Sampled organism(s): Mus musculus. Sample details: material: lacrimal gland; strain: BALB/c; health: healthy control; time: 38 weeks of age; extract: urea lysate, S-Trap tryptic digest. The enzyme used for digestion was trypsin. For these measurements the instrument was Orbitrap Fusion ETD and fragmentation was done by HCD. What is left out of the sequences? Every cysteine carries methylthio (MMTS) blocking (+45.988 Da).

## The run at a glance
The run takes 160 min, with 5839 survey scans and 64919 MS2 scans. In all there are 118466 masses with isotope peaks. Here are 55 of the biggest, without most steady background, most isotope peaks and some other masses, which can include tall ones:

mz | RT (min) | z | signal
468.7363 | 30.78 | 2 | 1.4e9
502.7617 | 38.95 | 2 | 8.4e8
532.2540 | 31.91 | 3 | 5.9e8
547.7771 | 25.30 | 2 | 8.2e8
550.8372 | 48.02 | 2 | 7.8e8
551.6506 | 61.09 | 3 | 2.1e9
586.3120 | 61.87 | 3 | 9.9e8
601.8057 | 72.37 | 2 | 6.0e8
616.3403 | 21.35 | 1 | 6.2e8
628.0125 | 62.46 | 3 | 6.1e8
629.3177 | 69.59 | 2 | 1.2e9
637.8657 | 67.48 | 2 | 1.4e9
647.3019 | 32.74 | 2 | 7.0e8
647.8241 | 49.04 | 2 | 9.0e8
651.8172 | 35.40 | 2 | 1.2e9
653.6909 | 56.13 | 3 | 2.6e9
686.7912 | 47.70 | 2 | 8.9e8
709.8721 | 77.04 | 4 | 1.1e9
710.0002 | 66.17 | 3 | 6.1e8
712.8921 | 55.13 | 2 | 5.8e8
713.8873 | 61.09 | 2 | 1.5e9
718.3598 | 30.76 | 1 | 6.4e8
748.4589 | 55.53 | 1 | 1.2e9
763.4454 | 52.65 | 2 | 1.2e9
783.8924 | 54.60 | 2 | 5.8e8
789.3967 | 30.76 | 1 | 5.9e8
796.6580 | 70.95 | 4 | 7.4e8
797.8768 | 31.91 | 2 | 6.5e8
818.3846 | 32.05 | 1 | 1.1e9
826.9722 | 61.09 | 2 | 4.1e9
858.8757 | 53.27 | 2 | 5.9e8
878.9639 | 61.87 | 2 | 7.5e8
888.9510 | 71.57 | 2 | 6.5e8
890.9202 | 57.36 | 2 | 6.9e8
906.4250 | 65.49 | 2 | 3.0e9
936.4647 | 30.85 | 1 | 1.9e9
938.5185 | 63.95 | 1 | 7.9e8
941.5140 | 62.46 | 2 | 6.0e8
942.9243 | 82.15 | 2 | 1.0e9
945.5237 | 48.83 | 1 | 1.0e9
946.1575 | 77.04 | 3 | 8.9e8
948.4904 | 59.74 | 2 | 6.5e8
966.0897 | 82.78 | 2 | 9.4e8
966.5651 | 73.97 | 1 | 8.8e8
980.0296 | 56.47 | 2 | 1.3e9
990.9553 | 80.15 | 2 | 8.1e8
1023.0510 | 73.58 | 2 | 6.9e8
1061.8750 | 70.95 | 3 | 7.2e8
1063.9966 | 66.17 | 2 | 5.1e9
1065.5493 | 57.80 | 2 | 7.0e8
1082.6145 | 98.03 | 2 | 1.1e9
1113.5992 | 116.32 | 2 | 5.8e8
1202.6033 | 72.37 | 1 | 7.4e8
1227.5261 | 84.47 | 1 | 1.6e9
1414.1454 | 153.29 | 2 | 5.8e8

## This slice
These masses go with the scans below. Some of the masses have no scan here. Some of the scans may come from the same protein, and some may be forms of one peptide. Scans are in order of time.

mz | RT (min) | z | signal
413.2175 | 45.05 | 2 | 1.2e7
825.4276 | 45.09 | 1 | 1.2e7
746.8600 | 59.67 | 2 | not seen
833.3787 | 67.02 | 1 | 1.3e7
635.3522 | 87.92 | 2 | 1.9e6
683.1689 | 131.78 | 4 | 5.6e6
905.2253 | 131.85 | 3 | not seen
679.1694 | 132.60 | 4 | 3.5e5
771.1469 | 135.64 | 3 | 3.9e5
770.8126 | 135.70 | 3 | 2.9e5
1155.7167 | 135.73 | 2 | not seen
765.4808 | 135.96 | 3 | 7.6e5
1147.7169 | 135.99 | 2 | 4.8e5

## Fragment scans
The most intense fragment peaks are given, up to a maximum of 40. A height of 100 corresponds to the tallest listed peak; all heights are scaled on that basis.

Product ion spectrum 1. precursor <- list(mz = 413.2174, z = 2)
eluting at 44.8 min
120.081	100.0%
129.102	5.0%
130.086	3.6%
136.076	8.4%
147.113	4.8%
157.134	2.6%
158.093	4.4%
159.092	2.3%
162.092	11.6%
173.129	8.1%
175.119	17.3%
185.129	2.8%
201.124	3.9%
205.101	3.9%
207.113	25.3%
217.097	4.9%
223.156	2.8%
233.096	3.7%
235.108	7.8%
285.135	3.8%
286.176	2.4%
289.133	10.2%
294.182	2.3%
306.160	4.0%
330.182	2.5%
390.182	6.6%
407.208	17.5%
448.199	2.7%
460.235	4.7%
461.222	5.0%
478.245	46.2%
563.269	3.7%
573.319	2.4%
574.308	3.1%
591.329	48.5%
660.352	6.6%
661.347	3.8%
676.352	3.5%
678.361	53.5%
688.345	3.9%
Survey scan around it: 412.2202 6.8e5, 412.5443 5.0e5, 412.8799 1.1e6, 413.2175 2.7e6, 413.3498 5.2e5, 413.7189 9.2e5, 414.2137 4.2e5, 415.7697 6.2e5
Candidate: FSLATMR
Posterior probability: 0.99
Alternatives: none close
Source protein: Cytochrome P450 (Cyp2b10, G3X8Q9) (or a close relative)
Explained peaks: y1 +R = 175.119, y2 +M = 306.160, y3 +T = 407.208, y4 +A = 478.245, y5 +L = 591.329, y6 +S = 678.361, b2 +FS = 235.108, y1-NH3 = 158.093, y2-NH3 = 289.133, y3-NH3 = 390.182, y4-H2O = 460.235, y4-NH3 = 461.222, y5-H2O = 573.319, y5-NH3 = 574.308, y6-H2O = 660.352, b2-H2O = 217.097, b3-H2O = 330.182, a2 = 207.113, LA-CO internal = 157.134, SL-CO internal = 173.129, LA internal = 185.129, SL internal = 201.124, TM-CO internal = 205.101, TM internal = 233.096, LAT internal = 286.176, immonium F = 120.081

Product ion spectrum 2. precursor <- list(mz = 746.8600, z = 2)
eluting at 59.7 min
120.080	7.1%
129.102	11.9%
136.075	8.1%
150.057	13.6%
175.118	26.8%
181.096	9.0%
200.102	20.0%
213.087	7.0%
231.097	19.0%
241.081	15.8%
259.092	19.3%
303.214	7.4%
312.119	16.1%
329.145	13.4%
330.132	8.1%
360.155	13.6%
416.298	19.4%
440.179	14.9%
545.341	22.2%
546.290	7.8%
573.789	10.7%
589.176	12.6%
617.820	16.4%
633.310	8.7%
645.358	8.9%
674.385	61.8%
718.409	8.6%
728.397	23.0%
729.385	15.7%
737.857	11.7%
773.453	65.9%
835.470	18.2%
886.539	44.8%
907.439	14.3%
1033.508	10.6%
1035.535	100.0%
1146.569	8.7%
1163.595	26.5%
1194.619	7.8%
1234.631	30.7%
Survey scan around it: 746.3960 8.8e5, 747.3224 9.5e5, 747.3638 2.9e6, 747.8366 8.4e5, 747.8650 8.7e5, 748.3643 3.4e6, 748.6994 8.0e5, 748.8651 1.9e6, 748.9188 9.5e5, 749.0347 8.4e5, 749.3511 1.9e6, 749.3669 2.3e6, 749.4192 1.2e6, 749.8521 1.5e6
Candidate: EEAQCLVEELRK
Posterior probability: 0.99
Alternatives: none close
Source protein: Cytochrome P450 (Cyp2b10, G3X8Q9) (or a close relative)
Explained peaks: y2 +RK = 303.214, y3 +L = 416.298, y4 +E = 545.341, y5 +E = 674.385, y6 +V = 773.453, y7 +L = 886.539, y8 +C = 1035.535, y9 +Q = 1163.595, y10 +A = 1234.631, y10²⁺ = 617.820, b2 +EE = 259.092, b3 +A = 330.132, y1-H2O = 129.102, y9-NH3 = 1146.569, y9-NH3²⁺ = 573.789, b2-H2O = 241.081, b3-H2O = 312.119, b4-H2O = 440.179, b5-H2O = 589.176, a2 = 231.097, prec-H2O²⁺ = 737.857, AQ internal = 200.102, EAQ internal = 329.145

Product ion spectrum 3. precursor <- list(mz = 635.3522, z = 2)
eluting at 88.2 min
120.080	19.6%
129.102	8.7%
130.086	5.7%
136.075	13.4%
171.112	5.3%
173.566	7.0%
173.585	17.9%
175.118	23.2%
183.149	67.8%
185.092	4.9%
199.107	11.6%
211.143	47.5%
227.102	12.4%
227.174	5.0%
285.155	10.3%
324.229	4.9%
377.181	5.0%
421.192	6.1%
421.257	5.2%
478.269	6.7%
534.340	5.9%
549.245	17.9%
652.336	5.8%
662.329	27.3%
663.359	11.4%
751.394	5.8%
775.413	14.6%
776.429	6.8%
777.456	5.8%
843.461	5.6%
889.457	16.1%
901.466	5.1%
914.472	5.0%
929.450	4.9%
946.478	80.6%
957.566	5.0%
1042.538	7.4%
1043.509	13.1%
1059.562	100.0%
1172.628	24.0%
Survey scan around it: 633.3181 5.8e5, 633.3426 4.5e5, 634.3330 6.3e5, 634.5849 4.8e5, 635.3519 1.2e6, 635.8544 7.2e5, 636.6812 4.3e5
Candidate: PLLGNLLQMDR
Posterior probability: 0.99
Alternatives: none close
Source protein: Cytochrome P450 (Cyp2b10, G3X8Q9) (or a close relative)
Explained peaks: y1 +R = 175.118, y4 +QMD = 549.245, y5 +L = 662.329, y6 +L = 775.413, y7 +N = 889.457, y8 +G = 946.478, y9 +L = 1059.562, b2 +PL = 211.143, b3 +L = 324.229, y8-NH3 = 929.450, y9-NH3 = 1042.538, b5-NH3 = 478.269, a2 = 183.149, LG internal = 171.112, LL internal = 227.174, LGN internal = 285.155

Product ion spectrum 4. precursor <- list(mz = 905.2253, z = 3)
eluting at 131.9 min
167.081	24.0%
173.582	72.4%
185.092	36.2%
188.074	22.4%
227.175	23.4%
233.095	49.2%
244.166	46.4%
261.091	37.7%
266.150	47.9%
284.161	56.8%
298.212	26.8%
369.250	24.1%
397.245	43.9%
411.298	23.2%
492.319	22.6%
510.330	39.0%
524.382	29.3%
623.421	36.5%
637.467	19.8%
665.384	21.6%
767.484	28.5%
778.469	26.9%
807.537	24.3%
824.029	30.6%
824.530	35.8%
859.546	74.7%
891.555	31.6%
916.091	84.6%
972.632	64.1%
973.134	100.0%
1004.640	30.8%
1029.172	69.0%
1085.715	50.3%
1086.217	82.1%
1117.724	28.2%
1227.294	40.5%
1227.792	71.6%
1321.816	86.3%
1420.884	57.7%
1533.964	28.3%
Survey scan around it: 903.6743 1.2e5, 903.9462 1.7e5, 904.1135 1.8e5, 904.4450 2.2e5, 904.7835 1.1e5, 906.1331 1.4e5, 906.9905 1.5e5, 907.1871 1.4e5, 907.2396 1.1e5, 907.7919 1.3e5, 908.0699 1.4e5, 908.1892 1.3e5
Candidate: MEPSVLLLLALLVGFLLLLARGHPK
Posterior probability: 0.99
Alternatives: none close
Source protein: Cytochrome P450 (Cyp2b10, G3X8Q9)
Explained peaks: y2 +PK = 244.166, y6 = 665.384, y7 +L = 778.469, y8 +L = 891.555, y9 +L = 1004.640, y10 +L = 1117.724, y12 +GF = 1321.816, y13 +V = 1420.884, y14 +L = 1533.964, y14²⁺ = 767.484, y15²⁺ +L = 824.029, y16²⁺ +A = 859.546, y17²⁺ +L = 916.091, y18²⁺ +L = 972.632, y19²⁺ +L = 1029.172, y20²⁺ +L = 1085.715, y23²⁺ +PSV = 1227.294, b2 +ME = 261.091, a2 = 233.095, PS-H2O internal = 167.081, PS internal = 185.092, LL internal = 227.175, PSV-H2O internal = 266.150, PSV internal = 284.161, LLA internal = 298.212, PSVL internal = 397.245, LLLA internal = 411.298, PSVLL internal = 510.330, y15²⁺ 13C = 824.530, y18²⁺ 13C = 973.134, y20²⁺ 13C = 1086.217, y23²⁺ 13C = 1227.792

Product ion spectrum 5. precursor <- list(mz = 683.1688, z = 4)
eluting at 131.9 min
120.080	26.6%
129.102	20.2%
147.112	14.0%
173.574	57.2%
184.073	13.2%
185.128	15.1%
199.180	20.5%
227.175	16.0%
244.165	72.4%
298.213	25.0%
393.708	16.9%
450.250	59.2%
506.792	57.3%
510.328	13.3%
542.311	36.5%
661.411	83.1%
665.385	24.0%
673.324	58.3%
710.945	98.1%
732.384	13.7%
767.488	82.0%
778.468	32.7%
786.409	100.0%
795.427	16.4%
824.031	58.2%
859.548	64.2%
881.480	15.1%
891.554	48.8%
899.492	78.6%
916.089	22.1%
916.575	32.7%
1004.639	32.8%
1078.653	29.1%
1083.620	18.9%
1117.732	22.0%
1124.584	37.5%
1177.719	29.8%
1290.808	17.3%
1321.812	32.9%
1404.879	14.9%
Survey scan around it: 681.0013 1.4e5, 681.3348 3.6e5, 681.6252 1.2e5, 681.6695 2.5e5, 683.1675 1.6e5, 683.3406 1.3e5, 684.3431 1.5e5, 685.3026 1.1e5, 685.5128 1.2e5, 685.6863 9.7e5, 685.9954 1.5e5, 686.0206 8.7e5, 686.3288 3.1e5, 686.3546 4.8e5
Compared with scan 4, this peptide measures about 15.99 Da heavier. The peaks in common include that scan's y8, y9, y10, y12, y14²⁺, y15²⁺, y16²⁺ and y17²⁺.
Candidate: M(ox)EPSVLLLLALLVGFLLLLARGHPK
Posterior probability: 0.99
Alternatives: none close
Source protein: Cytochrome P450 (Cyp2b10, G3X8Q9)
Explained peaks: y1 +K = 147.112, y2 +P = 244.165, y6 = 665.385, y7 +L = 778.468, y8 +L = 891.554, y9 +L = 1004.639, y10 +L = 1117.732, y12 +GF = 1321.812, y12²⁺ = 661.411, y13²⁺ +V = 710.945, y14²⁺ +L = 767.488, y15²⁺ +L = 824.031, y16²⁺ +A = 859.548, y17²⁺ +L = 916.089, b6 = 673.324, b7 +L = 786.409, b8 +L = 899.492, b10 +LA = 1083.620, y1-H2O = 129.102, b8-H2O = 881.480, LA internal = 185.128, LL-CO internal = 199.180, LL internal = 227.175, LLA internal = 298.213, PSVLL internal = 510.328, immonium F = 120.080

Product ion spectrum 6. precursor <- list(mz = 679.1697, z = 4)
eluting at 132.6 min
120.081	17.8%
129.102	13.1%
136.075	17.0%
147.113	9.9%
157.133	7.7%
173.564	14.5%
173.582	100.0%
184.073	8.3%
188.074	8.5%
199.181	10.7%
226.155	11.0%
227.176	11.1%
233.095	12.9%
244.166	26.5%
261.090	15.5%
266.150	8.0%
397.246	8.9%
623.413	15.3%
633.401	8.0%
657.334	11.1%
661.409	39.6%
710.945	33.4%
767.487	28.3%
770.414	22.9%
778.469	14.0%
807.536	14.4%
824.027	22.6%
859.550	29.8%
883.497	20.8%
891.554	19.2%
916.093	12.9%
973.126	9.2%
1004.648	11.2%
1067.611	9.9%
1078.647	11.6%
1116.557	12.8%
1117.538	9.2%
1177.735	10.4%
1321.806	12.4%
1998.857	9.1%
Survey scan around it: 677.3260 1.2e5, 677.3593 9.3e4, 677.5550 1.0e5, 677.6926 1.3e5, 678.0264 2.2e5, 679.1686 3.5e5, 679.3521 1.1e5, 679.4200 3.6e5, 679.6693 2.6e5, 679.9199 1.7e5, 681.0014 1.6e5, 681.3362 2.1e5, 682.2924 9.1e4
Same neutral mass as scan 4, in a different charge state. Shared peaks include scan 4's y7, y8, y9, y12, y14²⁺, y15²⁺, y16²⁺ and y17²⁺.
Candidate: MEPSVLLLLALLVGFLLLLARGHPK
Posterior probability: 0.99
Alternatives: none close
Source protein: Cytochrome P450 (Cyp2b10, G3X8Q9)
Explained peaks: y1 +K = 147.113, y2 +P = 244.166, y7 = 778.469, y8 +L = 891.554, y9 +L = 1004.648, y12 +GFL = 1321.806, y12²⁺ = 661.409, y13²⁺ +V = 710.945, y14²⁺ +L = 767.487, y15²⁺ +L = 824.027, y16²⁺ +A = 859.550, y17²⁺ +L = 916.093, b2 +ME = 261.090, b6 = 657.334, b7 +L = 770.414, b8 +L = 883.497, b10 +LA = 1067.611, y1-H2O = 129.102, y2-H2O = 226.155, a2 = 233.095, LL-CO internal = 199.181, LL internal = 227.176, PSVL internal = 397.246, PSVLLL internal = 623.413, immonium F = 120.081

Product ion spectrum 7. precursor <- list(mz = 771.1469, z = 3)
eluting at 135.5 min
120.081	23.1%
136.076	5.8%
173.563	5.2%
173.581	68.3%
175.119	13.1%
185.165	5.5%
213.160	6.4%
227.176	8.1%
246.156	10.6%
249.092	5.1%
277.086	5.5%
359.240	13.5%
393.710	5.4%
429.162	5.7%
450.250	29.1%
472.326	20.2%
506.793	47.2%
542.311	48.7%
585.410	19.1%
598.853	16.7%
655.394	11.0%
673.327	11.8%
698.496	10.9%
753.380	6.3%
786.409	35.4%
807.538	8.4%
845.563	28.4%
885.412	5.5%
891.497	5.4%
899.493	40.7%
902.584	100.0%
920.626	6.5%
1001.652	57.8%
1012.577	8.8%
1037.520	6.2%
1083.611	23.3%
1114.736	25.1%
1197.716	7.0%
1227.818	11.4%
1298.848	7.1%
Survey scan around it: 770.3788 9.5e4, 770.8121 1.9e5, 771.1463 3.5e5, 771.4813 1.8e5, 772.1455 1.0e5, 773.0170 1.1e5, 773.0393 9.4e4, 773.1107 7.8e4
Candidate: M(ox)EPSVLLLLALLVGFLLLLAR picked at isotope +1
Posterior probability: 0.95
Alternatives: none close
Source protein: Cytochrome P450 (Cyp2b10, G3X8Q9)
Explained peaks: y1 +R = 175.119, y2 +A = 246.156, y3 +L = 359.240, y4 +L = 472.326, y5 +L = 585.410, y6 +L = 698.496, y7 +F = 845.563, y8 +G = 902.584, y9 +V = 1001.652, y10 +L = 1114.736, y11 +L = 1227.818, y12 +A = 1298.848, b2 +M(ox)E = 277.086, b6 = 673.327, b7 +L = 786.409, b8 +L = 899.493, b9 +L = 1012.577, b10 +A = 1083.611, a2 = 249.092, VL-CO internal = 185.165, VL internal = 213.160, LL internal = 227.176, immonium F = 120.081

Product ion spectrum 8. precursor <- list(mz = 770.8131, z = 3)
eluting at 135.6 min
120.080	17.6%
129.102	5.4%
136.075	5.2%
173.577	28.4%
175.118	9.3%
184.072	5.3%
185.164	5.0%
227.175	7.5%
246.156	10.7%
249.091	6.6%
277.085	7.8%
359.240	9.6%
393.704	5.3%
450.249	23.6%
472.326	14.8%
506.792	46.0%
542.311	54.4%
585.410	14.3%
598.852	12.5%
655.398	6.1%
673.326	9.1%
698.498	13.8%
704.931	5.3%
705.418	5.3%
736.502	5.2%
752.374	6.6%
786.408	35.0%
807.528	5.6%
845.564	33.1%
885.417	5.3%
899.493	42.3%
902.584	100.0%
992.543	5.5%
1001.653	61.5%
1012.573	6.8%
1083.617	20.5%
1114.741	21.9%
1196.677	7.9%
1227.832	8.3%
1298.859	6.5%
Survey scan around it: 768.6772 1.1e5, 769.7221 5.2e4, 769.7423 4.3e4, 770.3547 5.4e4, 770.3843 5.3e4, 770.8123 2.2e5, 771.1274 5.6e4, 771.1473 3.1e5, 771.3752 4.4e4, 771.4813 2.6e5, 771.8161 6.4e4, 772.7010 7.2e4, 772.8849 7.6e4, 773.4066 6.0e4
Against scan 5, this peptide measures about 419.23 Da lighter. Shared peaks include scan 5's b6, b7, b8 and b10. Moved by the same mass: scan 5's y6 to 246.156 (y2 here), y7 to 359.240 (y3 here), y8 to 472.326 (y4 here), y9 to 585.410 (y5 here), y10 to 698.498 (y6 here).
Candidate: M(ox)EPSVLLLLALLVGFLLLLAR
Posterior probability: 0.99
Alternatives: none close
Source protein: Cytochrome P450 (Cyp2b10, G3X8Q9)
Explained peaks: y1 +R = 175.118, y2 +A = 246.156, y3 +L = 359.240, y4 +L = 472.326, y5 +L = 585.410, y6 +L = 698.498, y7 +F = 845.564, y8 +G = 902.584, y9 +V = 1001.653, y10 +L = 1114.741, y11 +L = 1227.832, y12 +A = 1298.859, b2 +M(ox)E = 277.085, b6 = 673.326, b7 +L = 786.408, b8 +L = 899.493, b9 +L = 1012.573, b10 +A = 1083.617, a2 = 249.091, LL internal = 227.175, immonium F = 120.080

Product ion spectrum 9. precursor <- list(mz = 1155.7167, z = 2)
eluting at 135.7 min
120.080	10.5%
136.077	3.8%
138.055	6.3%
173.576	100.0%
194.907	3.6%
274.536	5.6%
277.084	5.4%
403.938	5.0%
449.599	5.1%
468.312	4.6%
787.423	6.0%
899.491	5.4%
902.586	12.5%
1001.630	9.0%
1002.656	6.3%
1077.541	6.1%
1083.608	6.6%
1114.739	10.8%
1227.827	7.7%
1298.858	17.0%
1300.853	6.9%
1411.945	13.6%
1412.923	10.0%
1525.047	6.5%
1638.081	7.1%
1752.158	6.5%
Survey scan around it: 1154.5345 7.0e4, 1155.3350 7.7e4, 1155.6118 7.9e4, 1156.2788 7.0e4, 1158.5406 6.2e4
The same neutral mass as scan 8, in a different charge state and at about the same time. Recurring here: that scan's b2, b8, b10, y8, y10, y11 and y12.
Candidate: M(ox)EPSVLLLLALLVGFLLLLAR
Posterior probability: 0.90
Alternatives: none close
Source protein: Cytochrome P450 (Cyp2b10, G3X8Q9)
Explained peaks: y8 = 902.586, y10 +LV = 1114.739, y11 +L = 1227.827, y12 +A = 1298.858, y13 +L = 1411.945, y14 +L = 1525.047, y15 +L = 1638.081, b2 +M(ox)E = 277.084, b8 = 899.491, b10 +LA = 1083.608, immonium F = 120.080

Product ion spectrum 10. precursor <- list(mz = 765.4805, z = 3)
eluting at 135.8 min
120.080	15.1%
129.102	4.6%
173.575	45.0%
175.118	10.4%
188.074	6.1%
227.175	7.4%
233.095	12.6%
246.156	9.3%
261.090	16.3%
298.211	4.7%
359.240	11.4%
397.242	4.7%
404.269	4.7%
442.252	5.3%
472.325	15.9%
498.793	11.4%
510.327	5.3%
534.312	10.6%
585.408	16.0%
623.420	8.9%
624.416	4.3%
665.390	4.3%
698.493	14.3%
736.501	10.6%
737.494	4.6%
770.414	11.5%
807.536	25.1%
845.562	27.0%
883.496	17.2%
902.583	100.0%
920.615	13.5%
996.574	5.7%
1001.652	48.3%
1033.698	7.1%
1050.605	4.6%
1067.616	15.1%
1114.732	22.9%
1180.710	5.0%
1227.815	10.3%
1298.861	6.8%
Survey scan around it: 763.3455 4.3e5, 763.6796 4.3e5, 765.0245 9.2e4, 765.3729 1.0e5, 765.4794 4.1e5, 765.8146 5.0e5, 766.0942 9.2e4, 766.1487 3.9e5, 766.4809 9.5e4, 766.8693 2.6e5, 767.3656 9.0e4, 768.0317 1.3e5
Relative to scan 8, the neutral mass is about 16.00 Da lighter. Recurring here: that scan's y5, y6, y7, y8, y9, y10, y11 and y12. Shifted by that mass: scan 8's b2 to 261.090, b7 to 770.414, b8 to 883.496, b9 to 996.574, b10 to 1067.616.
Candidate: MEPSVLLLLALLVGFLLLLAR
Posterior probability: 0.99
Alternatives: none close
Source protein: Cytochrome P450 (Cyp2b10, G3X8Q9)
Explained peaks: y1 +R = 175.118, y2 +A = 246.156, y3 +L = 359.240, y4 +L = 472.325, y5 +L = 585.408, y6 +L = 698.493, y7 +F = 845.562, y8 +G = 902.583, y9 +V = 1001.652, y10 +L = 1114.732, y11 +L = 1227.815, y12 +A = 1298.861, b2 +ME = 261.090, b7 = 770.414, b8 +L = 883.496, b9 +L = 996.574, b10 +A = 1067.616, b11 +L = 1180.710, a2 = 233.095, LL internal = 227.175, LLA internal = 298.211, PSVL internal = 397.242, PSVLL internal = 510.327, immonium F = 120.080

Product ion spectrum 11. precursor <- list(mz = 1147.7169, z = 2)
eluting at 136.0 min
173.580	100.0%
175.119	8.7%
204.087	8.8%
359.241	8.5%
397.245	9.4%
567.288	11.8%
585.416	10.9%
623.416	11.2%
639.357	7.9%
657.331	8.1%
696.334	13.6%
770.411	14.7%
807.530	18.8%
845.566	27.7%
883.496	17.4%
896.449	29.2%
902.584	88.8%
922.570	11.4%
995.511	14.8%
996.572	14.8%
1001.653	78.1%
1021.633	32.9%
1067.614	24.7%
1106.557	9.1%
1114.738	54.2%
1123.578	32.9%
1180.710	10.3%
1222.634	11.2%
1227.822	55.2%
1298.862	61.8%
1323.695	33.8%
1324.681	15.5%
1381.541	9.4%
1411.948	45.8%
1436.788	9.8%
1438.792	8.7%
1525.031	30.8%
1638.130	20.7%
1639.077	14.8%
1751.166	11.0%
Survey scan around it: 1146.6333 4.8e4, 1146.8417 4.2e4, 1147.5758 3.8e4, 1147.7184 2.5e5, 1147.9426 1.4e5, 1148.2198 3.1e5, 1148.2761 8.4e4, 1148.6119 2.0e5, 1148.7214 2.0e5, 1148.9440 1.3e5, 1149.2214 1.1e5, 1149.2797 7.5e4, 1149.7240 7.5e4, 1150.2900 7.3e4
The same neutral mass as scan 10, in a different charge state and at about the same time. The peaks in common include scan 10's y3, y5, y7, y8, y9, y10, y11 and y12.
Candidate: MEPSVLLLLALLVGFLLLLAR
Posterior probability: 0.99
Alternatives: none close
Source protein: Cytochrome P450 (Cyp2b10, G3X8Q9)
Explained peaks: y1 +R = 175.119, y3 +LA = 359.241, y5 +LL = 585.416, y7 +FL = 845.566, y8 +G = 902.584, y9 +V = 1001.653, y10 +L = 1114.738, y11 +L = 1227.822, y12 +A = 1298.862, y13 +L = 1411.948, y14 +L = 1525.031, y15 +L = 1638.130, y16 +L = 1751.166, b6 = 657.331, b7 +L = 770.411, b8 +L = 883.496, b9 +L = 996.572, b10 +A = 1067.614, b11 +L = 1180.710, PSVL internal = 397.245, PSVLLL internal = 623.416
Likely co-fragmented peptide: KPLLIEIDVPSTAQENQEITVQVTVETQYR/3 at m/z 1147.94, with y4 = 567.288, y5 = 696.334, y7 = 896.449, b9 = 1021.633, y9 = 1123.578, y11 = 1323.695

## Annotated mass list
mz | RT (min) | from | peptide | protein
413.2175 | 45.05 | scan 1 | FSLATMR | Cyp2b10 (or a close relative)
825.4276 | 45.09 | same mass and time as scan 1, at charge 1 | FSLATMR | Cyp2b10 (or a close relative)
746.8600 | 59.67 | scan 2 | EEAQCLVEELRK | Cyp2b10 (or a close relative)
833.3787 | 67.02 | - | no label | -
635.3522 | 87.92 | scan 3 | PLLGNLLQMDR | Cyp2b10 (or a close relative)
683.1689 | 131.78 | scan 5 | M(ox)EPSVLLLLALLVGFLLLLARGHPK | Cyp2b10
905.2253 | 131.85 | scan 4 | MEPSVLLLLALLVGFLLLLARGHPK | Cyp2b10
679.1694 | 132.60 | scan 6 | MEPSVLLLLALLVGFLLLLARGHPK | Cyp2b10
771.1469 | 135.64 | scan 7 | M(ox)EPSVLLLLALLVGFLLLLAR picked at isotope +1 | Cyp2b10
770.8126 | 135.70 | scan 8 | M(ox)EPSVLLLLALLVGFLLLLAR | Cyp2b10
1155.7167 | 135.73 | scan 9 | M(ox)EPSVLLLLALLVGFLLLLAR | Cyp2b10
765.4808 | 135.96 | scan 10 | MEPSVLLLLALLVGFLLLLAR | Cyp2b10
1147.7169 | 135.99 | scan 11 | MEPSVLLLLALLVGFLLLLAR | Cyp2b10

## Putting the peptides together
- Scans 1, 2, 3, 4, 5, 6, 7, 8, 9, 10 and 11: 5 peptides of Cytochrome P450 (Cyp2b10, G3X8Q9). These scans cover residues 1-25, 38-48, 127-133 and 148-159 of its 500 residues. 3 of the peptides could also come from a close relative.